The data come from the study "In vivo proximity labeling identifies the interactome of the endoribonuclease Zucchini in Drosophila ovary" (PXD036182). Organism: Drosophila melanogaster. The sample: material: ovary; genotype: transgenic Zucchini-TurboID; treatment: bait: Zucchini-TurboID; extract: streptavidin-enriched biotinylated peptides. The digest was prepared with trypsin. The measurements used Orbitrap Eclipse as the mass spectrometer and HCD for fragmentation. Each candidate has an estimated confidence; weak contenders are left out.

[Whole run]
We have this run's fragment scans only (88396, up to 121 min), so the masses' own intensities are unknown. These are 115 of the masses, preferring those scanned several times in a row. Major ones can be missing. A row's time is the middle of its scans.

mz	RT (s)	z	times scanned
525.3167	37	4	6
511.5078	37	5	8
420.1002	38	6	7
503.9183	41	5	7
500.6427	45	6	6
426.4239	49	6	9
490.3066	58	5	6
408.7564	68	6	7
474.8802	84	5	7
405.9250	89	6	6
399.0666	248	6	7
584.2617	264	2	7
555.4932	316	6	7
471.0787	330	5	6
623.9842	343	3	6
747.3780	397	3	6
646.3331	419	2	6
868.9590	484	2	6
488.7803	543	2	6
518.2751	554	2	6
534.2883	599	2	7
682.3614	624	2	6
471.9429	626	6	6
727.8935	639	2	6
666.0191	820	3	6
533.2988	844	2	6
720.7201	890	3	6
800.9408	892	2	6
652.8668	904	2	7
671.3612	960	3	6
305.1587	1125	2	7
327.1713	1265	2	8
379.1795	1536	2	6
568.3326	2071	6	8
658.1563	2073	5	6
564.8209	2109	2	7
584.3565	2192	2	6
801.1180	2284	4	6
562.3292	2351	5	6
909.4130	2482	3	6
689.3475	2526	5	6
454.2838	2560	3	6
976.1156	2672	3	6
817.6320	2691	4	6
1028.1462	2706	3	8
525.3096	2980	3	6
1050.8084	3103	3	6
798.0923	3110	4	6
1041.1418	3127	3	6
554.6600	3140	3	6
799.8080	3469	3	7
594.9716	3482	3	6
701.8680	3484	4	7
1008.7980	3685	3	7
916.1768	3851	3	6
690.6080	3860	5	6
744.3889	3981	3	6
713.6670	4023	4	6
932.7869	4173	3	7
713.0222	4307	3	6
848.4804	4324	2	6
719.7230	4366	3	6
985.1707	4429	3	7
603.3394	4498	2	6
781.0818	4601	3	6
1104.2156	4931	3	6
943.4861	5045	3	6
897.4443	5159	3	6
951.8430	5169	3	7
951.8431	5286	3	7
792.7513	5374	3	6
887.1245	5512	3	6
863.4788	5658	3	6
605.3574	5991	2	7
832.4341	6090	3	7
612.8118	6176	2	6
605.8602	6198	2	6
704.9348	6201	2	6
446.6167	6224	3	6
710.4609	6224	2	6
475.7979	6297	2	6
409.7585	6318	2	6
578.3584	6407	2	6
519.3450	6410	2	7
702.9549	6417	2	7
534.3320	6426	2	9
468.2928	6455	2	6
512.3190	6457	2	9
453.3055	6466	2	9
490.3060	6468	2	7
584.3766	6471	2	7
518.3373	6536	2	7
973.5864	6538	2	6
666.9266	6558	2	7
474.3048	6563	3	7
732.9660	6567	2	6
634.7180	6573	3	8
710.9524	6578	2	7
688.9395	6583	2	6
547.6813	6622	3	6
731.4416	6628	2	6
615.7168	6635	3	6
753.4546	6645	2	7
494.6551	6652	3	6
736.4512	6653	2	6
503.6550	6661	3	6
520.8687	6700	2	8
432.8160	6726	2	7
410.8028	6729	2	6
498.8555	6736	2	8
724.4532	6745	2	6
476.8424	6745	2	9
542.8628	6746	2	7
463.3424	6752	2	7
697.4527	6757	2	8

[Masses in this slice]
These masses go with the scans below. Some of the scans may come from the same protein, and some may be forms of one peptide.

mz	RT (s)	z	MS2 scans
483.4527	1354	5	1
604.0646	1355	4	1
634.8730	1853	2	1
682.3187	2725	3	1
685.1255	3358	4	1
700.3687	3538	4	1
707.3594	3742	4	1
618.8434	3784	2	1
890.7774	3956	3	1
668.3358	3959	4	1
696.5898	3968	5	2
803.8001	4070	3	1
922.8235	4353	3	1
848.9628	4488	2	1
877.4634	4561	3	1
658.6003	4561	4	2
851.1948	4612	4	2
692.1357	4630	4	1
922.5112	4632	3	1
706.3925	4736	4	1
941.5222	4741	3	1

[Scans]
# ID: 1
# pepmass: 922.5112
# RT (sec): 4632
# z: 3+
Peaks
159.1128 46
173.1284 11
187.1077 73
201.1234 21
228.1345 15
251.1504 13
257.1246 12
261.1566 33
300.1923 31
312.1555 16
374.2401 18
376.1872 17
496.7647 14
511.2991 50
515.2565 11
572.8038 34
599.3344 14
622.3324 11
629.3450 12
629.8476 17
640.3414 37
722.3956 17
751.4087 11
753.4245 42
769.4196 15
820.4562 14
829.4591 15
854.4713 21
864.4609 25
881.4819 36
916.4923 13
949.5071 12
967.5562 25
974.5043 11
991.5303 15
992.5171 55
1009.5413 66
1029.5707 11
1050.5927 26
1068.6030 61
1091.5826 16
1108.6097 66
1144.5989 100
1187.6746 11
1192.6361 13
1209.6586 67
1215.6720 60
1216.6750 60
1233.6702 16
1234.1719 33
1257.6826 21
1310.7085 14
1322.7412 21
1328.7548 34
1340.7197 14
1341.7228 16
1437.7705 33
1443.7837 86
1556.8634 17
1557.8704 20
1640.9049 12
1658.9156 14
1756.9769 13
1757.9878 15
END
Plausible peptides: {"SVIPVRSDLTFLDLTVQQIEHLNK": "99%"}
Annotation: 159.1128 -> a2; 173.1284 -> int(TV-CO); 187.1077 -> b2; 201.1234 -> int(TV); 228.1345 -> int(VQ); 251.1504 -> int(HL); 257.1246 -> int(QQ); 261.1566 -> y2; 300.1923 -> b3; 374.2401 -> y3; 376.1872 -> int(FLD); 496.7647 -> y8-NH3²⁺; 511.2991 -> y4; 599.3344 -> b11-H2O²⁺; 622.3324 -> y5-H2O; 640.3414 -> y5; 722.3956 -> b13²⁺; 753.4245 -> y6; 820.4562 -> b15-H2O²⁺; 829.4591 -> b15²⁺; 854.4713 -> b8; 864.4609 -> y7-NH3; 881.4819 -> y7; 967.5562 -> b9; 991.5303 -> y8-H2O; 992.5171 -> y8-NH3; 1009.5413 -> y8; 1050.5927 -> b10-H2O; 1068.6030 -> b10; 1091.5826 -> y9-NH3; 1108.6097 -> y9; 1187.6746 -> a11; 1192.6361 -> y10-NH3; 1209.6586 -> y10; 1215.6720 -> b11; 1216.6750 -> b11 13C; 1233.6702 -> y21²⁺; 1234.1719 -> y21²⁺ 13C; 1322.7412 -> y11; 1328.7548 -> b12; 1437.7705 -> y12; 1443.7837 -> b13; 1556.8634 -> b14; 1557.8704 -> b14 13C; 1756.9769 -> b16; 1757.9878 -> b16 13C

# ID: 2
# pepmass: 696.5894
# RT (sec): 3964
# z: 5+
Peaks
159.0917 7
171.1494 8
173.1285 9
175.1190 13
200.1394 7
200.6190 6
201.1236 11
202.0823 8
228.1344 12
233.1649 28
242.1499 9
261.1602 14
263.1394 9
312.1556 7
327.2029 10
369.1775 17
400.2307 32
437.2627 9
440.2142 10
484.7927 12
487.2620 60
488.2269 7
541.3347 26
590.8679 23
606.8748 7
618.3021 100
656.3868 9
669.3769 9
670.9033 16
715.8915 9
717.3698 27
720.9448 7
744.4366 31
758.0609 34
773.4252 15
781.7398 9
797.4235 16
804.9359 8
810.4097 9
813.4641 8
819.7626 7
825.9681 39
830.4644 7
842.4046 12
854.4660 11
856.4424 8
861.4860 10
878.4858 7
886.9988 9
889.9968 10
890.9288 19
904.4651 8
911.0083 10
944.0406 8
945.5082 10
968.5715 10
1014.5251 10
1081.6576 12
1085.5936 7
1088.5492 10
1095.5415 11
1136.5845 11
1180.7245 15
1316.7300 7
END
Plausible peptides: {"FLPVKKSSDLLLVMSNLYTLKNGSLVMSPQR": "90%"}
Annotation: 175.1190 -> y1; 200.6190 -> y3²⁺; 233.1649 -> a2; 261.1602 -> b2; 400.2307 -> y3; 487.2620 -> y4; 618.3021 -> y5; 715.8915 -> y13²⁺; 717.3698 -> y6; 720.9448 -> b13²⁺; 797.4235 -> y14²⁺; 878.4858 -> b16-NH3²⁺; 886.9988 -> b16²⁺; 1088.5492 -> y10; 1316.7300 -> b24-NH3²⁺

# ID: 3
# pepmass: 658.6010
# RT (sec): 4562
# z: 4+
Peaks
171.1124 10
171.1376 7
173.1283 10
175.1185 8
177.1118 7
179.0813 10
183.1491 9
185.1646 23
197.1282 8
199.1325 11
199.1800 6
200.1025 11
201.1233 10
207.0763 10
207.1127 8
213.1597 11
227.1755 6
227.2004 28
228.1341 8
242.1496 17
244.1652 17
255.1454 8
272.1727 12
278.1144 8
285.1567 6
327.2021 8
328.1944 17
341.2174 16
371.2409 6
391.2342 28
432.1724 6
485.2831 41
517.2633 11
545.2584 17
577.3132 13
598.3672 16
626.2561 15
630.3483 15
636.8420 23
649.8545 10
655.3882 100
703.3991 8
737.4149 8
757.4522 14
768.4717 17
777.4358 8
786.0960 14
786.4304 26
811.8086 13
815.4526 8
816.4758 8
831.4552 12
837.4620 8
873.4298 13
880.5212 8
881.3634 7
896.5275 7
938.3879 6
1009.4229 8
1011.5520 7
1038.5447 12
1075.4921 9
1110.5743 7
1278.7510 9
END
Plausible peptides: {"VIQLETAVGAAMKC[Carbamidomethyl]FDGAIGINVPR picked at isotope +1": "90%"}
Annotation: 175.1185 -> y1; 185.1646 -> a2; 200.1025 -> int(GAA); 213.1597 -> b2; 228.1341 -> int(AVG); 242.1496 -> int(GAI); 255.1454 -> y2-NH3; 272.1727 -> y2; 285.1567 -> int(GIN); 327.2021 -> int(INV); 328.1944 -> y6²⁺; 341.2174 -> b3; 371.2409 -> y3; 485.2831 -> y4; 598.3672 -> y5; 655.3882 -> y6; 737.4149 -> b7-H2O; 768.4717 -> y7; 837.4620 -> b8-NH3; 896.5275 -> y9; 1011.5520 -> y10

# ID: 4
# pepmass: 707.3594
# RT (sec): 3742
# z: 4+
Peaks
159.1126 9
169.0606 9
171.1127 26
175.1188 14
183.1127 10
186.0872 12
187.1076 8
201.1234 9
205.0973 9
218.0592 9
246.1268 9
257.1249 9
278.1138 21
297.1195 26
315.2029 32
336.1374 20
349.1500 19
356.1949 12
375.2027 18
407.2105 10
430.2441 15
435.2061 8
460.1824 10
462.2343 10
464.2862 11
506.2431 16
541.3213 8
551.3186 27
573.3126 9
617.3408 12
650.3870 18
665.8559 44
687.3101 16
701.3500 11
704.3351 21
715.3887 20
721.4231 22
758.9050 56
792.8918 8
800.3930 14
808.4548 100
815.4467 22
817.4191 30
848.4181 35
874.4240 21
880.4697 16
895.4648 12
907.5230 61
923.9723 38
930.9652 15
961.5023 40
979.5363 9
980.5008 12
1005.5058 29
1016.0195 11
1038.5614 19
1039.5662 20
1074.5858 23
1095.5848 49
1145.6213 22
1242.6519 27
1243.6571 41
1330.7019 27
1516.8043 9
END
Plausible peptides: {"YNAIQNIYGC[Carbamidomethyl]ISVGQAIIFC[Carbamidomethyl]HTKR": "99%"}
Annotation: 159.1126 -> int(SV-CO); 175.1188 -> y1; 183.1127 -> int(IS-H2O); 186.0872 -> int(NA); 187.1076 -> int(SV); 201.1234 -> int(IS); 218.0592 -> int(GC[Carbamidomethyl]); 257.1249 -> int(GQA); 278.1138 -> b2; 349.1500 -> b3; 356.1949 -> int(IQN); 462.2343 -> b4; 541.3213 -> y4; 573.3126 -> y9²⁺; 665.8559 -> y11²⁺; 687.3101 -> b6-NH3; 701.3500 -> y5; 704.3351 -> b6; 715.3887 -> y12²⁺; 758.9050 -> y13²⁺; 800.3930 -> b7-NH3; 815.4467 -> y14²⁺; 817.4191 -> b7; 848.4181 -> y6; 895.4648 -> y15²⁺; 923.9723 -> y16²⁺; 961.5023 -> y7; 1005.5058 -> y17²⁺; 1074.5858 -> y8; 1145.6213 -> y9; 1330.7019 -> y11; 1516.8043 -> y13
Apparently also in the isolation window: AVFGMVSAVSGFIK (2+), giving 171.1127 -> b2; 375.2027 -> b4; 464.2862 -> y4; 506.2431 -> b5; 551.3186 -> y5; 650.3870 -> y6; 721.4231 -> y7; 808.4548 -> y8; 907.5230 -> y9; 1038.5614 -> y10; 1095.5848 -> y11; 1242.6519 -> y12

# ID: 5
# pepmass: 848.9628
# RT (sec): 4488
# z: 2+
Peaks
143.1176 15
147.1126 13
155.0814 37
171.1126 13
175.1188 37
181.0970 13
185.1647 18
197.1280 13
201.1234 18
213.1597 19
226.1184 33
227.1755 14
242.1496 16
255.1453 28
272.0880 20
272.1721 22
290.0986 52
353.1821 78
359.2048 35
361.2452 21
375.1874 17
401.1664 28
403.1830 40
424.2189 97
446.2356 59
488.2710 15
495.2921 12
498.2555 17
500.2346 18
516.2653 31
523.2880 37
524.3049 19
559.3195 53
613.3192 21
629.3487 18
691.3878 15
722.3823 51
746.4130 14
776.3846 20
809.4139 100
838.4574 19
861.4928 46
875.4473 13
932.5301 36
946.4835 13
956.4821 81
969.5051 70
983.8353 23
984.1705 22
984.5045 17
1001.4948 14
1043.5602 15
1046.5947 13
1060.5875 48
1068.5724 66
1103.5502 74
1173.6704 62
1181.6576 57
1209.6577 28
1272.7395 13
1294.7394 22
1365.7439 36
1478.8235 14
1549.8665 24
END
Plausible peptides: {"SSDLLLVMSNLYTLK": "99%"}
Annotation: 147.1126 -> y1; 272.0880 -> b3-H2O; 290.0986 -> b3; 361.2452 -> y3; 375.1874 -> a4; 403.1830 -> b4; 488.2710 -> a5; 498.2555 -> b5-H2O; 516.2653 -> b5; 524.3049 -> y4; 629.3487 -> b6; 838.4574 -> y7; 946.4835 -> b9; 969.5051 -> y8; 1068.5724 -> y9; 1181.6576 -> y10; 1294.7394 -> y11
Apparently also in the isolation window: ATAPTSDVLYVALTSKPDGTSTLFFSYLSSPR (4+), giving 175.1188 -> y1; 272.1721 -> y2; 359.2048 -> y3; 446.2356 -> y4; 559.3195 -> y5; 722.3823 -> y6; 809.4139 -> y7; 956.4821 -> y8; 1103.5502 -> y9

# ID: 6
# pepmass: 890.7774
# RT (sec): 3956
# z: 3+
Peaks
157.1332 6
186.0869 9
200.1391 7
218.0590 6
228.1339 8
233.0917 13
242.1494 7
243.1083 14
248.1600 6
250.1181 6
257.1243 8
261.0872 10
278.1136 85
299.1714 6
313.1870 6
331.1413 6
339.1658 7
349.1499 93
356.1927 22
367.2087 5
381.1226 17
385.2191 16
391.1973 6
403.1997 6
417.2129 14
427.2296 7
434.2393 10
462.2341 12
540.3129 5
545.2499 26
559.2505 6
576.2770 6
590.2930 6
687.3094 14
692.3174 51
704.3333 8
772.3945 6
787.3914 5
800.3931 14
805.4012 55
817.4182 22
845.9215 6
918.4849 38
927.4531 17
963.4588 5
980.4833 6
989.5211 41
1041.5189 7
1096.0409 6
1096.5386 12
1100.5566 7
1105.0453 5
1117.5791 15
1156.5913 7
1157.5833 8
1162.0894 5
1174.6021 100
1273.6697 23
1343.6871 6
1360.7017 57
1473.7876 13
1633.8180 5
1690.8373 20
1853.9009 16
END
Relative to scan 4, this peptide measures about 156.10 Da lighter. The peaks in common include that scan's b2, b3, b4, b6 and b7. Moved by the same mass: that scan's y4 to 385.2191 (y3 here), y5 to 545.2499 (y4 here), y6 to 692.3174 (y5 here), y7 to 805.4012 (y6 here), y8 to 918.4849 (y7 here).
Plausible peptides: {"YNAIQNIYGC[Carbamidomethyl]ISVGQAIIFC[Carbamidomethyl]HTK": "99%"}
Annotation: 186.0869 -> int(NA); 200.1391 -> int(NI-CO); 218.0590 -> int(GC[Carbamidomethyl]); 228.1339 -> int(NI); 242.1494 -> int(IQ); 243.1083 -> int(QN); 248.1600 -> y2; 250.1181 -> a2; 257.1243 -> int(GQA); 261.0872 -> b2-NH3; 278.1136 -> b2; 299.1714 -> int(NAI); 313.1870 -> int(AIQ); 331.1413 -> b3-H2O; 349.1499 -> b3; 356.1927 -> int(IQN); 367.2087 -> y3-H2O; 381.1226 -> int(YGC[Carbamidomethyl]); 385.2191 -> y3; 391.1973 -> int(NIY); 403.1997 -> y6²⁺; 427.2296 -> int(NAIQ); 434.2393 -> a4; 462.2341 -> b4; 545.2499 -> y4; 590.2930 -> b5; 687.3094 -> b6-NH3; 692.3174 -> y5; 704.3333 -> b6; 787.3914 -> y6-H2O; 800.3931 -> b7-NH3; 805.4012 -> y6; 817.4182 -> b7; 845.9215 -> y15²⁺; 918.4849 -> y7; 927.4531 -> y16²⁺; 963.4588 -> b8-NH3; 980.4833 -> b8; 989.5211 -> y8; 1096.0409 -> y19-H2O²⁺; 1096.5386 -> y19-NH3²⁺; 1100.5566 -> y9-NH3; 1105.0453 -> y19²⁺; 1117.5791 -> y9; 1156.5913 -> y10-H2O; 1157.5833 -> y10-NH3; 1174.6021 -> y10; 1273.6697 -> y11; 1343.6871 -> y12-NH3; 1360.7017 -> y12; 1473.7876 -> y13; 1633.8180 -> y14; 1690.8373 -> y15; 1853.9009 -> y16

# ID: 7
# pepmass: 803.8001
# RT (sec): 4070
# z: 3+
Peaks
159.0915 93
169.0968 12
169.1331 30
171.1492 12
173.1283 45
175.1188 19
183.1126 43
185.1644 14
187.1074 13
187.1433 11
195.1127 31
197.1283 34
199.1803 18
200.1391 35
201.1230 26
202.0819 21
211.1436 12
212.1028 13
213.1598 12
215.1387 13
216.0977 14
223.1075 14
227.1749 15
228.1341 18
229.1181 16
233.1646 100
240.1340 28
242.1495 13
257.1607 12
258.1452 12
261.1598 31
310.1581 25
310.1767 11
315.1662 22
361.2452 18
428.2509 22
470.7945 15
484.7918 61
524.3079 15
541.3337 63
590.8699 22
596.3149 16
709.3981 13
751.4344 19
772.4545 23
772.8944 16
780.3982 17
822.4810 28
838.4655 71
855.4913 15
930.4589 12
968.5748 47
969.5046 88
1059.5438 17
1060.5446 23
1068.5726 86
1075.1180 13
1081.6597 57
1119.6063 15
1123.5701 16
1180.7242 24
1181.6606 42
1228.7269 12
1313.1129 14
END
Against scan 5, the neutral mass is about 712.47 Da heavier. The peaks in common include scan 5's y3, y4, y7, y8, y9 and y10. Shifted by that mass: that scan's b5 to 1228.7269 (b11 here).
Plausible peptides: {"FLPVKKSSDLLLVMSNLYTLK": "90%"}
Annotation: 233.1646 -> a2; 261.1598 -> b2; 315.1662 -> int(SNL); 361.2452 -> y3; 524.3079 -> y4; 751.4344 -> y6; 838.4655 -> y7; 969.5046 -> y8; 1068.5726 -> y9; 1075.1180 -> y19²⁺; 1181.6606 -> y10; 1228.7269 -> b11

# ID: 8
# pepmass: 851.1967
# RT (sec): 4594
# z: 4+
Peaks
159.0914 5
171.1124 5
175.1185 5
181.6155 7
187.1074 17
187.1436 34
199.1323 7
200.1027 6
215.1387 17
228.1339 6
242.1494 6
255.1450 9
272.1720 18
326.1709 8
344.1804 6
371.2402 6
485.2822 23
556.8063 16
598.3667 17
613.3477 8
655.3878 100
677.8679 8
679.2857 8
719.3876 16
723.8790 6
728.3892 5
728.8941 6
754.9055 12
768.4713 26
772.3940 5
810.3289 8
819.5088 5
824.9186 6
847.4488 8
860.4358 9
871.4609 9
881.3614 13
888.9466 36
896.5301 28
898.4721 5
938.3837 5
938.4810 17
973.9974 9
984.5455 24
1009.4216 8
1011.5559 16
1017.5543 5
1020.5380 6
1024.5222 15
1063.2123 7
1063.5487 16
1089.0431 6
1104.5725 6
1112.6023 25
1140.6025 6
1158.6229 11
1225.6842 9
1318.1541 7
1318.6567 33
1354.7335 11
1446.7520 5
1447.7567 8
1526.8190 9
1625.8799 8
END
Plausible peptides: {"TLENGTRVIQLETAVGAAMKC[Carbamidomethyl]FDGAIGINVPR": "99%"}
Annotation: 171.1124 -> int(AV); 175.1185 -> y1; 187.1436 -> a2; 200.1027 -> int(GAA); 215.1387 -> b2; 228.1339 -> int(IN); 242.1494 -> int(IQ); 255.1450 -> y2-NH3; 272.1720 -> y2; 326.1709 -> b3-H2O; 344.1804 -> b3; 371.2402 -> y3; 485.2822 -> y4; 556.8063 -> b10²⁺; 598.3667 -> y5; 613.3477 -> b11²⁺; 655.3878 -> y6; 677.8679 -> b12²⁺; 719.3876 -> b13-H2O²⁺; 723.8790 -> y13²⁺; 728.3892 -> b13²⁺; 728.8941 -> b13²⁺ 13C; 754.9055 -> b14-H2O²⁺; 768.4713 -> y7; 772.3940 -> b7; 824.9186 -> y15²⁺; 860.4358 -> y16²⁺; 871.4609 -> b8; 888.9466 -> y17²⁺; 896.5301 -> y9; 938.4810 -> y18²⁺; 973.9974 -> y19²⁺; 984.5455 -> b9; 1011.5559 -> y10; 1024.5222 -> y20²⁺; 1063.2123 -> y30³⁺; 1063.5487 -> y30³⁺ 13C; 1089.0431 -> y21²⁺; 1112.6023 -> b10; 1158.6229 -> y11; 1225.6842 -> b11; 1318.6567 -> y12; 1354.7335 -> b12; 1446.7520 -> y13; 1447.7567 -> y13 13C; 1526.8190 -> b14; 1625.8799 -> b15

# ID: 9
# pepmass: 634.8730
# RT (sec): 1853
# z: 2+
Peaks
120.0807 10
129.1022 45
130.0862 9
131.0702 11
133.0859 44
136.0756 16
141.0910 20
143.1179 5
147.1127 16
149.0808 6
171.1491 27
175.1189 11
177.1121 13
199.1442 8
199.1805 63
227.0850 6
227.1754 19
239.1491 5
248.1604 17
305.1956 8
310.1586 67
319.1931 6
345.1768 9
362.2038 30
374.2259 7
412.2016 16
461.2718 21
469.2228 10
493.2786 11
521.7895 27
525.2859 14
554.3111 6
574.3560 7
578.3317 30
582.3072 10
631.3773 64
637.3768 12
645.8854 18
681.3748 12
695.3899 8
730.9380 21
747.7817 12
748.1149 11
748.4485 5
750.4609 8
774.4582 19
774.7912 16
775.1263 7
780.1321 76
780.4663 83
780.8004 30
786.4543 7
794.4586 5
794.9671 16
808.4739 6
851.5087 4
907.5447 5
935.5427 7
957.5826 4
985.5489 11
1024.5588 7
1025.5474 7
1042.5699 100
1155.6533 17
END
Plausible peptides: {"ILGK[Biotin]GLVNTK": "90%"}
Annotation: 129.1022 -> y1-H2O; 130.0862 -> y1-NH3; 147.1127 -> y1; 199.1805 -> a2; 227.1754 -> b2; 248.1604 -> y2; 345.1768 -> y3-NH3; 362.2038 -> y3; 461.2718 -> y4; 469.2228 -> int(GK[Biotin]G); 493.2786 -> y7²⁺; 521.7895 -> y8²⁺; 525.2859 -> int(LGK[Biotin]); 574.3560 -> y5; 578.3317 -> y9²⁺; 582.3072 -> int(LGK[Biotin]G); 631.3773 -> y6; 695.3899 -> b5; 808.4739 -> b6; 907.5447 -> b7; 985.5489 -> y7; 1024.5588 -> y8-H2O; 1025.5474 -> y8-NH3; 1042.5699 -> y8; 1155.6533 -> y9

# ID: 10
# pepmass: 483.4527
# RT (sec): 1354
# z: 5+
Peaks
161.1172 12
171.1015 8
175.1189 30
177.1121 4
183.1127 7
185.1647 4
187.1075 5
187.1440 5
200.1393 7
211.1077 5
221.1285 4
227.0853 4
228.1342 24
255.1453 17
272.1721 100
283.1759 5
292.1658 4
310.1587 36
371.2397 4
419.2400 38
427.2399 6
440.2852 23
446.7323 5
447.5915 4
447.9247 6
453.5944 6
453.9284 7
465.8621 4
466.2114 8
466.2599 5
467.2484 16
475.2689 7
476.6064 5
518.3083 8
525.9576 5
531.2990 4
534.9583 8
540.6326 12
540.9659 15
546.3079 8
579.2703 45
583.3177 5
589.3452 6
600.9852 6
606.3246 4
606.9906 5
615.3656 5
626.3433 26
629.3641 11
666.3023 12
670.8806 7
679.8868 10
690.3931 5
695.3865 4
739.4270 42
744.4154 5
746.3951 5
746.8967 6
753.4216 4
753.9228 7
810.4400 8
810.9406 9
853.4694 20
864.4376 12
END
Plausible peptides: {"KYKGFRVQIHTFNQSC[Carbamidomethyl]FPR": "99%"}
Annotation: 175.1189 -> y1; 200.1393 -> int(VQ-CO); 228.1342 -> int(VQ); 255.1453 -> y2-NH3; 272.1721 -> y2; 292.1658 -> b2; 419.2400 -> y3; 453.5944 -> b11³⁺; 453.9284 -> b11³⁺ 13C; 540.6326 -> b13³⁺; 540.9659 -> b13³⁺ 13C; 579.2703 -> y4; 583.3177 -> b14³⁺; 629.3641 -> b10²⁺; 666.3023 -> y5; 670.8806 -> b11-H2O²⁺; 679.8868 -> b11²⁺; 744.4154 -> b12-H2O²⁺; 753.4216 -> b12²⁺; 753.9228 -> b12²⁺ 13C; 810.4400 -> b13²⁺; 810.9406 -> b13²⁺ 13C

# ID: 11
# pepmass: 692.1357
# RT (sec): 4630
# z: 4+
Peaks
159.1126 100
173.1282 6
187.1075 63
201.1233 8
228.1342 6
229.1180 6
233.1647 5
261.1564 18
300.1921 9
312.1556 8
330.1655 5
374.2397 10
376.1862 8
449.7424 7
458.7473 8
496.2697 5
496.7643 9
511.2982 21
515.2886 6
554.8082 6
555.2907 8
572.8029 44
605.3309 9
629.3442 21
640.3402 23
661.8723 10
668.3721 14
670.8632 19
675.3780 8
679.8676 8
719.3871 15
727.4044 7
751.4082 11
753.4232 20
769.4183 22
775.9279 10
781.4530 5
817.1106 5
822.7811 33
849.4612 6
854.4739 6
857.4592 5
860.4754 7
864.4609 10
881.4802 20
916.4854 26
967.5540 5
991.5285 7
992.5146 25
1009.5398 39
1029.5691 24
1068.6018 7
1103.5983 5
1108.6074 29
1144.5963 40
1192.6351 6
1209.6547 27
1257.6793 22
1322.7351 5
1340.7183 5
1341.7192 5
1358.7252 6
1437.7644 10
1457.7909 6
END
Same neutral mass as scan 1, in a different charge state and at about the same time. The peaks in common include scan 1's y5, y6, y7, y8, y9, y10, y11 and y12.
Plausible peptides: {"SVIPVRSDLTFLDLTVQQIEHLNK": "99%"}
Annotation: 159.1126 -> a2; 173.1282 -> int(TV-CO); 187.1075 -> b2; 201.1233 -> int(TV); 228.1342 -> int(VQ); 229.1180 -> int(DL); 261.1564 -> y2; 300.1921 -> b3; 312.1556 -> int(DLT-H2O); 330.1655 -> int(DLT); 374.2397 -> y3; 376.1862 -> int(FLD); 496.2697 -> y8-H2O²⁺; 496.7643 -> y8-NH3²⁺; 511.2982 -> y4; 554.8082 -> y9²⁺; 555.2907 -> int(PVRSD); 605.3309 -> y10²⁺; 640.3402 -> y5; 661.8723 -> y11²⁺; 668.3721 -> int(PVRSDL); 719.3871 -> y12²⁺; 753.4232 -> y6; 775.9279 -> y13²⁺; 822.7811 -> y21³⁺; 849.4612 -> y14²⁺; 854.4739 -> b8; 860.4754 -> y22³⁺; 864.4609 -> y7-NH3; 881.4802 -> y7; 967.5540 -> b9; 991.5285 -> y8-H2O; 992.5146 -> y8-NH3; 1009.5398 -> y8; 1068.6018 -> b10; 1108.6074 -> y9; 1192.6351 -> y10-NH3; 1209.6547 -> y10; 1322.7351 -> y11; 1437.7644 -> y12

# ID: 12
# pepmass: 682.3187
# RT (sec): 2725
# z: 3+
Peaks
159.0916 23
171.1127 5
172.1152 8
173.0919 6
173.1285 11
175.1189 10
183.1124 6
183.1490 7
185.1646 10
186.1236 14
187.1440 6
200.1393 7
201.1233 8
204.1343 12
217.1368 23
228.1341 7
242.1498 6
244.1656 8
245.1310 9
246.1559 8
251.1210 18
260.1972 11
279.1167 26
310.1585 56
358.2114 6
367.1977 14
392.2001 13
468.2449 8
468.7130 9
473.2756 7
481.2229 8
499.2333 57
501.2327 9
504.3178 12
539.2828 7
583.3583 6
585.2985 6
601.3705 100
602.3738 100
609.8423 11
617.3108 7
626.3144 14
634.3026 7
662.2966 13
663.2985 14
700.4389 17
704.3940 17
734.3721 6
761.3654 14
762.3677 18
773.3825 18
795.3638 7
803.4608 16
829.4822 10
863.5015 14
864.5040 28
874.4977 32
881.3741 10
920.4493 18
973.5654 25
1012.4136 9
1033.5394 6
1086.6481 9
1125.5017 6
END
Plausible peptides: {"MLNPHC[Carbamidomethyl]QMLFFSATYGK": "99%"}
Annotation: 186.1236 -> y2-H2O; 204.1343 -> y2; 217.1368 -> a2; 245.1310 -> b2; 367.1977 -> y3; 468.2449 -> y4; 539.2828 -> y5; 626.3144 -> y6; 773.3825 -> y7; 795.3638 -> y13²⁺; 881.3741 -> b7; 920.4493 -> y8; 1012.4136 -> b8; 1033.5394 -> y9; 1125.5017 -> b9
Apparently also in the isolation window: MFIVAVTGGIATGK (2+), giving 279.1167 -> b2; 392.2001 -> b3; 704.3940 -> y8; 803.4608 -> y9; 874.4977 -> y10; 973.5654 -> y11; 1086.6481 -> y12

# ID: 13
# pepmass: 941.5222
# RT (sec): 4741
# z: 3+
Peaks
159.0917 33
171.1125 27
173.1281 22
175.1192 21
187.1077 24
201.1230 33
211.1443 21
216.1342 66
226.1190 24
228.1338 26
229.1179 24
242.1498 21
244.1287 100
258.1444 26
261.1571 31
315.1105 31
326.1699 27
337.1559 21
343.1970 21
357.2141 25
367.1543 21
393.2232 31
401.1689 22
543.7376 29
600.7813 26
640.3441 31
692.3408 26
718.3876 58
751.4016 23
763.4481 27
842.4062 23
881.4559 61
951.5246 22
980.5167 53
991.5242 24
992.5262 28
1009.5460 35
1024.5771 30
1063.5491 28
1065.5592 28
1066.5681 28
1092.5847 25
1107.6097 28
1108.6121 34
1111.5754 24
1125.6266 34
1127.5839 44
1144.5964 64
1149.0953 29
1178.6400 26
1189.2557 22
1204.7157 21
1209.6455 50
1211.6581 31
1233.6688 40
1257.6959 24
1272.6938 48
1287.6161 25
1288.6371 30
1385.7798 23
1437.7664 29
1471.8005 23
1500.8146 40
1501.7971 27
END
Relative to scan 11, this peptide measures about 57.03 Da heavier. The peaks in common include that scan's y2, y5, y8, y9, y10 and y12. Shifted by that mass: scan 11's b3 to 357.2141, b9 to 1024.5771, b10 to 1125.6266.
Plausible peptides: {"[Carbamidomethyl]-SVIPVRSDLTFLDLTVQQIEHLNK": "55%", "something unlisted": "45%"}
Annotation: 216.1342 -> a2; 226.1190 -> b2-H2O; 244.1287 -> b2; 261.1571 -> y2; 357.2141 -> b3; 640.3441 -> y5; 991.5242 -> y8-H2O; 992.5262 -> y8-NH3; 1009.5460 -> y8; 1024.5771 -> b9; 1107.6097 -> b10-H2O; 1108.6121 -> y9; 1125.6266 -> b10; 1209.6455 -> y10; 1233.6688 -> y21²⁺; 1272.6938 -> b11; 1385.7798 -> b12; 1437.7664 -> y12; 1500.8146 -> b13

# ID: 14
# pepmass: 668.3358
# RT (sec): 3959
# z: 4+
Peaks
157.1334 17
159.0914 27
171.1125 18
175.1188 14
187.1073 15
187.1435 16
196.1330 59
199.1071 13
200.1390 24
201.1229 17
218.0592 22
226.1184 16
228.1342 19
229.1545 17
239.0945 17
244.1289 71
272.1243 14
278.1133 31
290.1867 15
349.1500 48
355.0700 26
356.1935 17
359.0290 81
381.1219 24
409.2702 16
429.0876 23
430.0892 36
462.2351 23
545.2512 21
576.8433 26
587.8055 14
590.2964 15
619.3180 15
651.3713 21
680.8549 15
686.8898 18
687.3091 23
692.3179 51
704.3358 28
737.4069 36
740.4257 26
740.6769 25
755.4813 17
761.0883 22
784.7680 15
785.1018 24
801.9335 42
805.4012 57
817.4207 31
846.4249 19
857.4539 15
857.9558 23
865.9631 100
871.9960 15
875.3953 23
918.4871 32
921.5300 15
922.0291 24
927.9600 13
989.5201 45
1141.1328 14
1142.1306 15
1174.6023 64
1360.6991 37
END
Same neutral mass as scan 6, in a different charge state and at about the same time. Recurring here: scan 6's b7, y4, y5, y6, y7, y8, y10 and y12.
Plausible peptides: {"YNAIQNIYGC[Carbamidomethyl]ISVGQAIIFC[Carbamidomethyl]HTK": "99%"}
Annotation: 226.1184 -> int(SVG-H2O); 244.1289 -> int(SVG); 278.1133 -> b2; 349.1500 -> b3; 356.1935 -> int(IQN); 381.1219 -> int(YGC[Carbamidomethyl]); 462.2351 -> b4; 545.2512 -> y4; 587.8055 -> y10²⁺; 590.2964 -> b5; 680.8549 -> y12²⁺; 687.3091 -> b6-NH3; 692.3179 -> y5; 704.3358 -> b6; 805.4012 -> y6; 817.4207 -> b7; 918.4871 -> y7; 989.5201 -> y8; 1174.6023 -> y10; 1360.6991 -> y12

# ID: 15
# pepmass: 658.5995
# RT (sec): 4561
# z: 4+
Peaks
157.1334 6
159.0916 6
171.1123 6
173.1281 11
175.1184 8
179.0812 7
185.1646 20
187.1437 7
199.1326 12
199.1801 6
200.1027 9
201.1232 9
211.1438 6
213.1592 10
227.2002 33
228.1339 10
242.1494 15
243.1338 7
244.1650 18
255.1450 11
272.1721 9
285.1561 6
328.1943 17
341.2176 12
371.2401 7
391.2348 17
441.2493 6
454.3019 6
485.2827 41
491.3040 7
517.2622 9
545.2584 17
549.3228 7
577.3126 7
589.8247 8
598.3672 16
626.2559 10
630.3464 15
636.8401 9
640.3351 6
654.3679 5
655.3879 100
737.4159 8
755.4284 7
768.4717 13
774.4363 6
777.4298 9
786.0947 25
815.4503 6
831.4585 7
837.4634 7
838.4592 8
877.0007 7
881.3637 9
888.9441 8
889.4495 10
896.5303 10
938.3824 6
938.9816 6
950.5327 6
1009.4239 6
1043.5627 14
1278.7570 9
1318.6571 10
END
Plausible peptides: {"VIQLETAVGAAMKC[Carbamidomethyl]FDGAIGINVPR picked at isotope +1": "99%"}
Annotation: 171.1123 -> int(AV); 175.1184 -> y1; 185.1646 -> a2; 200.1027 -> int(GAA); 213.1592 -> b2; 228.1339 -> int(IN); 242.1494 -> int(IQ); 243.1338 -> int(LE); 255.1450 -> y2-NH3; 272.1721 -> y2; 285.1561 -> int(GIN); 328.1943 -> y6²⁺; 341.2176 -> b3; 371.2401 -> y3; 454.3019 -> b4; 485.2827 -> y4; 598.3672 -> y5; 655.3879 -> y6; 737.4159 -> b7-H2O; 755.4284 -> b7; 768.4717 -> y7; 837.4634 -> b8-NH3; 838.4592 -> b8-NH3 13C; 888.9441 -> y17²⁺; 889.4495 -> y17²⁺ 13C; 896.5303 -> y9; 1318.6571 -> y12

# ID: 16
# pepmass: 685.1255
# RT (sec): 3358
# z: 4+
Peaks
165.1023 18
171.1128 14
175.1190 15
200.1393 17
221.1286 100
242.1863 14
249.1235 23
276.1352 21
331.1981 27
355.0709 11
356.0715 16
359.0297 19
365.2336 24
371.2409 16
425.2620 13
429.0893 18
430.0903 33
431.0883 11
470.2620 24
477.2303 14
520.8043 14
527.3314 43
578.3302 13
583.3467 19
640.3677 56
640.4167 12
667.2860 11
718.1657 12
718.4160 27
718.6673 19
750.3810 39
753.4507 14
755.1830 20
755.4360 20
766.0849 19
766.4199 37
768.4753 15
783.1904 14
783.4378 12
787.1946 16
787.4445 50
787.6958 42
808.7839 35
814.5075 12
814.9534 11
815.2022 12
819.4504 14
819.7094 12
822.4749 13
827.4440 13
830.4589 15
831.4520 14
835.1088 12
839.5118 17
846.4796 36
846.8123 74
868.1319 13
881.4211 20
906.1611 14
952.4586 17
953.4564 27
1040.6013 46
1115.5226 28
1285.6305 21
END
Plausible peptides: {"TFEALHLKASLLKGIYAMGFNTPSK": "90%"}
Annotation: 221.1286 -> a2; 249.1235 -> b2; 331.1981 -> y3; 718.4160 -> b13-NH3²⁺; 750.3810 -> y7; 787.4445 -> y22³⁺; 830.4589 -> y23³⁺; 881.4211 -> y8; 952.4586 -> y9; 1115.5226 -> y10; 1285.6305 -> y12

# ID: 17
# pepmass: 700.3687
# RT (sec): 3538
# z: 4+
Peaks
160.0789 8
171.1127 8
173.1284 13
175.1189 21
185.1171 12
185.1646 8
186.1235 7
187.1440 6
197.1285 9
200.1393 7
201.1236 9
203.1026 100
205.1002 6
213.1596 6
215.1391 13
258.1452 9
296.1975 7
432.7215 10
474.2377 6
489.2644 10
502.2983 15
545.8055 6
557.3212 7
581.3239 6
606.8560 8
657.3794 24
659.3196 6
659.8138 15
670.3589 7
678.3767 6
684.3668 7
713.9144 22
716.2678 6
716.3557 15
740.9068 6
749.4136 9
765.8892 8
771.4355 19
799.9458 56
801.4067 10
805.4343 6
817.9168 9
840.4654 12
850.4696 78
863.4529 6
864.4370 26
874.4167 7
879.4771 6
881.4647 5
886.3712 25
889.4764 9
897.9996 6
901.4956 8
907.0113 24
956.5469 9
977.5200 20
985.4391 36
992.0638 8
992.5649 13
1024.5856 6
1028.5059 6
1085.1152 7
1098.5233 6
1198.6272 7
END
Plausible peptides: {"MTSDGHSVAVLTGDLTVVQRLDVLDR picked at isotope +1": "99%"}
Annotation: 171.1127 -> int(VA); 173.1284 -> int(TV-CO); 175.1189 -> y1; 185.1646 -> int(VL-CO); 187.1440 -> int(LT-CO); 197.1285 -> int(LT-H2O); 201.1236 -> int(TV); 205.1002 -> a2; 213.1596 -> int(VL); 215.1391 -> int(LT); 258.1452 -> int(SVA); 502.2983 -> y4; 557.3212 -> y9²⁺; 606.8560 -> y10²⁺; 657.3794 -> y11²⁺; 716.2678 -> b7; 771.4355 -> y13²⁺; 799.9458 -> y14²⁺; 850.4696 -> y15²⁺; 886.3712 -> b9; 889.4764 -> y25³⁺; 897.9996 -> y16-H2O²⁺; 907.0113 -> y16²⁺; 956.5469 -> y17²⁺; 985.4391 -> b10; 992.0638 -> y18²⁺; 992.5649 -> y18²⁺ 13C; 1085.1152 -> y20²⁺; 1098.5233 -> b11

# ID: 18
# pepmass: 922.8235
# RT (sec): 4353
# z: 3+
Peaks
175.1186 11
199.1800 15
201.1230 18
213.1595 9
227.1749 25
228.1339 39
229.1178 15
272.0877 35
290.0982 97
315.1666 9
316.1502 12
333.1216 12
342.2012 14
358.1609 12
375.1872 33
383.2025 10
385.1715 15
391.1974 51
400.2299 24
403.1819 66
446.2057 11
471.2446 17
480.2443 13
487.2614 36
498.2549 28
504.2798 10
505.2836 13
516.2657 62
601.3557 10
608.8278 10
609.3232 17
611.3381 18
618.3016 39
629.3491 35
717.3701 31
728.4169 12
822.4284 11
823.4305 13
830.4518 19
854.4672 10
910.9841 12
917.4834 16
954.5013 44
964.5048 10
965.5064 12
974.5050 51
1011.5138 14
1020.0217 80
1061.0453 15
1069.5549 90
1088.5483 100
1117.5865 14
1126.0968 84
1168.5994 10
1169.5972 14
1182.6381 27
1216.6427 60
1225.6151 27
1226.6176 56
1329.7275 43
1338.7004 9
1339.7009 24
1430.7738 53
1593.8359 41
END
Relative to scan 2, the neutral mass is about 712.46 Da lighter. The peaks in common include scan 2's y1, y3, y4, y5, y6 and y10.
Plausible peptides: {"SSDLLLVMSNLYTLKNGSLVMSPQR": "99%"}
Annotation: 175.1186 -> y1; 199.1800 -> int(LL-CO); 201.1230 -> int(SL); 213.1595 -> int(LV); 227.1749 -> int(LL); 228.1339 -> int(NL); 229.1178 -> int(DL); 272.0877 -> b3-H2O; 290.0982 -> b3; 315.1666 -> int(SNL); 316.1502 -> int(SDL); 333.1216 -> int(MSN); 342.2012 -> int(DLL); 375.1872 -> a4; 383.2025 -> y3-NH3; 385.1715 -> b4-H2O; 391.1974 -> int(NLY); 400.2299 -> y3; 403.1819 -> b4; 446.2057 -> int(MSNL); 487.2614 -> y4; 498.2549 -> b5-H2O; 516.2657 -> b5; 601.3557 -> a6; 608.8278 -> y11²⁺; 611.3381 -> b6-H2O; 618.3016 -> y5; 629.3491 -> b6; 717.3701 -> y6; 728.4169 -> b7; 830.4518 -> y7; 910.9841 -> y16²⁺; 917.4834 -> y8; 954.5013 -> y17²⁺; 974.5050 -> y9; 1011.5138 -> y18-NH3²⁺; 1020.0217 -> y18²⁺; 1061.0453 -> y19-NH3²⁺; 1069.5549 -> y19²⁺; 1088.5483 -> y10; 1117.5865 -> y20-NH3²⁺; 1126.0968 -> y20²⁺; 1182.6381 -> y21²⁺; 1216.6427 -> y11; 1329.7275 -> y12; 1430.7738 -> y13; 1593.8359 -> y14

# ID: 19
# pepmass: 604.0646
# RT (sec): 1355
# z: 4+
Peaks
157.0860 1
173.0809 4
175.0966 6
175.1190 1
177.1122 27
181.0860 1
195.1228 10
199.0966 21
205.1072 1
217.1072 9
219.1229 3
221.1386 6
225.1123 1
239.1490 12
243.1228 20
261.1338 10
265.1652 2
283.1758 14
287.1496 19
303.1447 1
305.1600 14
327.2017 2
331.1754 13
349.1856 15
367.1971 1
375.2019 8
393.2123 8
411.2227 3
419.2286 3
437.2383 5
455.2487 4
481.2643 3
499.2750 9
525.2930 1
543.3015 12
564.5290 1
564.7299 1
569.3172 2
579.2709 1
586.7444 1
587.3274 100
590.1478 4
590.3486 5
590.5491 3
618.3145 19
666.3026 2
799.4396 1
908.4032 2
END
Plausible peptides: no reliable match

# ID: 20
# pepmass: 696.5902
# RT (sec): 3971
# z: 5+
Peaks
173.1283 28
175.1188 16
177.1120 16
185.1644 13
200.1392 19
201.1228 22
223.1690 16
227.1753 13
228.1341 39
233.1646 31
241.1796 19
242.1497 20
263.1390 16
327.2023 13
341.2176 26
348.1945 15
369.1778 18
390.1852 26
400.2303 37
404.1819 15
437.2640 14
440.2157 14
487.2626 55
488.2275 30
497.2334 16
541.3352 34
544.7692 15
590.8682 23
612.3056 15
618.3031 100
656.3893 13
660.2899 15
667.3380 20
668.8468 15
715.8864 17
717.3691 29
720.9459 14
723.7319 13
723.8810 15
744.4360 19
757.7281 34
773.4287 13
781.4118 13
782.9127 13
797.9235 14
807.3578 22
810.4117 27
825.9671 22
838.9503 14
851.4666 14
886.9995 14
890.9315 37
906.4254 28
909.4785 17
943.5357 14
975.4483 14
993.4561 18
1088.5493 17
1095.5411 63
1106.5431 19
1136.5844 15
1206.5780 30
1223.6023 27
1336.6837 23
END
Same precursor as scan 2 and at about the same time. Recurring here: that scan's b16²⁺, y1, y3, y4, y5, y6, y10 and y13²⁺.
Plausible peptides: {"FLPVKKSSDLLLVMSNLYTLKNGSLVMSPQR": "90%"}
Annotation: 175.1188 -> y1; 233.1646 -> a2; 400.2303 -> y3; 487.2626 -> y4; 544.7692 -> y10²⁺; 618.3031 -> y5; 715.8864 -> y13²⁺; 717.3691 -> y6; 720.9459 -> b13²⁺; 886.9995 -> b16²⁺; 943.5357 -> b17²⁺; 1088.5493 -> y10
Apparently also in the isolation window: QSRQC[Carbamidomethyl]FVSILNIIQGEVDPSQVHK (4+), giving 660.2899 -> b5; 807.3578 -> b6; 810.4117 -> y7; 906.4254 -> b7; 909.4785 -> y8; 993.4561 -> b8; 1095.5411 -> y10; 1106.5431 -> b9; 1223.6023 -> y11; 1336.6837 -> y12

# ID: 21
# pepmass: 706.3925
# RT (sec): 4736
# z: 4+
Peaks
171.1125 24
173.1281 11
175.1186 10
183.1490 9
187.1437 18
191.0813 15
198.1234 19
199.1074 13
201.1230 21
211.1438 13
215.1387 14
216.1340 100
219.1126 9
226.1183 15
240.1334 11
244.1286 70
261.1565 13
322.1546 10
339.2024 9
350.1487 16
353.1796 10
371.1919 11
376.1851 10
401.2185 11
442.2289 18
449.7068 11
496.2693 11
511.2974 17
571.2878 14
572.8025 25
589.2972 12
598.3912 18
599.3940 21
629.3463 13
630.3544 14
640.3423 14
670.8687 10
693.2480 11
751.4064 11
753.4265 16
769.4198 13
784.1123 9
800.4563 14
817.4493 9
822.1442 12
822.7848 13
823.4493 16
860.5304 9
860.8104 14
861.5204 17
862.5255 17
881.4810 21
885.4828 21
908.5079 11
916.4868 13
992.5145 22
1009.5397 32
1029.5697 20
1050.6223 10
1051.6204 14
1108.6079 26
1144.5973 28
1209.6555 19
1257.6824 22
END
Plausible peptides: {"[Carbamidomethyl]-SVIPVRSDLTFLDLTVQQIEHLNK": "35%", "something unlisted": "65%"}
Annotation: 216.1340 -> a2; 226.1183 -> b2-H2O; 244.1286 -> b2; 261.1565 -> y2; 339.2024 -> b3-H2O; 353.1796 -> int(QIE-H2O); 371.1919 -> int(QIE); 376.1851 -> int(FLD); 496.2693 -> y8-H2O²⁺; 511.2974 -> y4; 640.3423 -> y5; 753.4265 -> y6; 822.7848 -> y21³⁺; 881.4810 -> y7; 992.5145 -> y8-NH3; 1009.5397 -> y8; 1108.6079 -> y9; 1209.6555 -> y10

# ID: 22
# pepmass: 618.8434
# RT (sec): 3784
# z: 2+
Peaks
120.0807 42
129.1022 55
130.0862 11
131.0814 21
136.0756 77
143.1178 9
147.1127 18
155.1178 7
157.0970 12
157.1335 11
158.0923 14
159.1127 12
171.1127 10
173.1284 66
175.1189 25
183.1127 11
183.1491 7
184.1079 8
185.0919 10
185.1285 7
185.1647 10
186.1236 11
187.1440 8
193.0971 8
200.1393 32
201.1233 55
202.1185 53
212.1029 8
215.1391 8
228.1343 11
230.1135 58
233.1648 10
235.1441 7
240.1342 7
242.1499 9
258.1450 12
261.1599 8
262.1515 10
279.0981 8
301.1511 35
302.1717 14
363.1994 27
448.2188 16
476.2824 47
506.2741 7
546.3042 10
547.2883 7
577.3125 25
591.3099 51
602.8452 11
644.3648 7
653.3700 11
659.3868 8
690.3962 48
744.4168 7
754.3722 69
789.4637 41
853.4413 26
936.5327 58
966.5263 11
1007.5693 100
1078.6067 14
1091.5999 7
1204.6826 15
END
Plausible peptides: {"[Carbamidomethyl]-TAAFVLAMLSR": "85%", "something unlisted": "15%"}
Annotation: 120.0807 -> immonium F; 131.0814 -> a1; 157.1335 -> int(LA-CO); 158.0923 -> y1-NH3; 173.1284 -> int(LS-CO); 175.1189 -> y1; 183.1127 -> int(LS-H2O); 185.1285 -> int(LA); 201.1233 -> int(LS); 202.1185 -> a2; 212.1029 -> b2-H2O; 230.1135 -> b2; 262.1515 -> y2; 301.1511 -> b3; 448.2188 -> b4; 506.2741 -> y4; 547.2883 -> b5; 577.3125 -> y5; 690.3962 -> y6; 789.4637 -> y7; 936.5327 -> y8; 1007.5693 -> y9; 1078.6067 -> y10

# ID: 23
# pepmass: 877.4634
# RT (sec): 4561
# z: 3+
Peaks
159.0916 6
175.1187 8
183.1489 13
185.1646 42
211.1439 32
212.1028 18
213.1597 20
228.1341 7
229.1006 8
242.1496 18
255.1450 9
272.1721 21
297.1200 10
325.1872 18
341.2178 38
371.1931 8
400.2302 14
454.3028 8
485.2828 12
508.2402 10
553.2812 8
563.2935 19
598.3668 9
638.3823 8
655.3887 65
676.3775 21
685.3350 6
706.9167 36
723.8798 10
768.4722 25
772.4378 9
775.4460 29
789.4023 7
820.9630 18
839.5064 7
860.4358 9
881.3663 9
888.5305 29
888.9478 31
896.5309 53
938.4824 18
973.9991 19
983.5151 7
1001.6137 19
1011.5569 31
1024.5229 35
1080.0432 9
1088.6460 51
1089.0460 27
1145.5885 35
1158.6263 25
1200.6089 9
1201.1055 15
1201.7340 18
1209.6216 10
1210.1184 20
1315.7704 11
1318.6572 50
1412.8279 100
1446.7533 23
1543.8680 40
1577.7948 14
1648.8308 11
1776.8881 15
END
Relative to scan 8, this peptide measures about 771.39 Da lighter. The peaks in common include scan 8's y13, y13²⁺, y16²⁺, y17²⁺, y18²⁺, y19²⁺, y20²⁺ and y21²⁺. Shifted by that mass: that scan's b9 to 213.1597 (b2 here), b10 to 341.2178 (b3 here), b11 to 454.3028 (b4 here).
Plausible peptides: {"VIQLETAVGAAMKC[Carbamidomethyl]FDGAIGINVPR": "99%"}
Annotation: 175.1187 -> y1; 185.1646 -> a2; 213.1597 -> b2; 228.1341 -> int(IN); 242.1496 -> int(IQ); 255.1450 -> y2-NH3; 272.1721 -> y2; 341.2178 -> b3; 371.1931 -> int(QLE); 454.3028 -> b4; 485.2828 -> y4; 598.3668 -> y5; 655.3887 -> y6; 723.8798 -> y13²⁺; 768.4722 -> y7; 789.4023 -> y14²⁺; 839.5064 -> y8; 860.4358 -> y16²⁺; 888.9478 -> y17²⁺; 896.5309 -> y9; 938.4824 -> y18²⁺; 973.9991 -> y19²⁺; 1011.5569 -> y10; 1024.5229 -> y20²⁺; 1080.0432 -> y21-H2O²⁺; 1089.0460 -> y21²⁺; 1145.5885 -> y22²⁺; 1158.6263 -> y11; 1200.6089 -> y23-H2O²⁺; 1201.1055 -> y23-NH3²⁺; 1209.6216 -> y23²⁺; 1210.1184 -> y23²⁺ 13C; 1318.6572 -> y12; 1446.7533 -> y13; 1577.7948 -> y14; 1648.8308 -> y15; 1776.8881 -> y17
Apparently also in the isolation window: IPMPNLSLIVLYGPAR (2+), giving 211.1439 -> b2; 400.2302 -> y4; 553.2812 -> b5; 563.2935 -> y5; 676.3775 -> y6; 775.4460 -> y7; 888.5305 -> y8; 1001.6137 -> y9; 1088.6460 -> y10; 1201.7340 -> y11; 1315.7704 -> y12; 1412.8279 -> y13; 1543.8680 -> y14

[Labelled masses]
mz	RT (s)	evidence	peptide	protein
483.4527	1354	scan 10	KYKGFRVQIHTFNQSC[Carbamidomethyl]FPR	Ugp
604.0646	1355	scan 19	unknown	-
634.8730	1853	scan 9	ILGK[Biotin]GLVNTK	Dbp80
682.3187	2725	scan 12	MLNPHC[Carbamidomethyl]QMLFFSATYGK	Dbp80
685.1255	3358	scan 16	TFEALHLKASLLKGIYAMGFNTPSK	Dbp80
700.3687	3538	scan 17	MTSDGHSVAVLTGDLTVVQRLDVLDR picked at isotope +1	Dbp80
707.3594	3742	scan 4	YNAIQNIYGC[Carbamidomethyl]ISVGQAIIFC[Carbamidomethyl]HTKR	Dbp80
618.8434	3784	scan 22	[Carbamidomethyl]-TAAFVLAMLSR	Dbp80
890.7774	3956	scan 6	YNAIQNIYGC[Carbamidomethyl]ISVGQAIIFC[Carbamidomethyl]HTK	Dbp80
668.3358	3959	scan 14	YNAIQNIYGC[Carbamidomethyl]ISVGQAIIFC[Carbamidomethyl]HTK	Dbp80
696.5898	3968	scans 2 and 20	FLPVKKSSDLLLVMSNLYTLKNGSLVMSPQR	Ugp
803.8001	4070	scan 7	FLPVKKSSDLLLVMSNLYTLK	Ugp
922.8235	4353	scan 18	SSDLLLVMSNLYTLKNGSLVMSPQR	Ugp
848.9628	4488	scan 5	SSDLLLVMSNLYTLK	Ugp
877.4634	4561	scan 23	VIQLETAVGAAMKC[Carbamidomethyl]FDGAIGINVPR	Ugp
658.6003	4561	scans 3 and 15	VIQLETAVGAAMKC[Carbamidomethyl]FDGAIGINVPR picked at isotope +1	Ugp
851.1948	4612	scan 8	TLENGTRVIQLETAVGAAMKC[Carbamidomethyl]FDGAIGINVPR	Ugp
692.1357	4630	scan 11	SVIPVRSDLTFLDLTVQQIEHLNK	Ugp
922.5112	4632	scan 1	SVIPVRSDLTFLDLTVQQIEHLNK	Ugp
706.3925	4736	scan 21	[Carbamidomethyl]-SVIPVRSDLTFLDLTVQQIEHLNK (only a guess)	Ugp, if the peptide is right
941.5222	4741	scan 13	[Carbamidomethyl]-SVIPVRSDLTFLDLTVQQIEHLNK (uncertain)	Ugp, if the peptide is right

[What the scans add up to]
- Scans 1, 2, 3, 5, 7, 8, 10, 11, 15, 18, 20 and 23: 8 peptides of UTP--glucose-1-phosphate uridylyltransferase (Ugp, Q9VSW1). These scans cover residues 139-162, 188-206, 369-400 and 403-433 of its 520 residues. Scans 13 and 21 may belong here too.
- Scans 4, 6, 9, 12, 14, 16, 17 and 22: 7 peptides of DEAD-box helicase Dbp80 (Dbp80, O61305). These scans cover residues 46-55, 74-98, 126-136, 244-260, 302-325 and 334-359 of its 460 residues.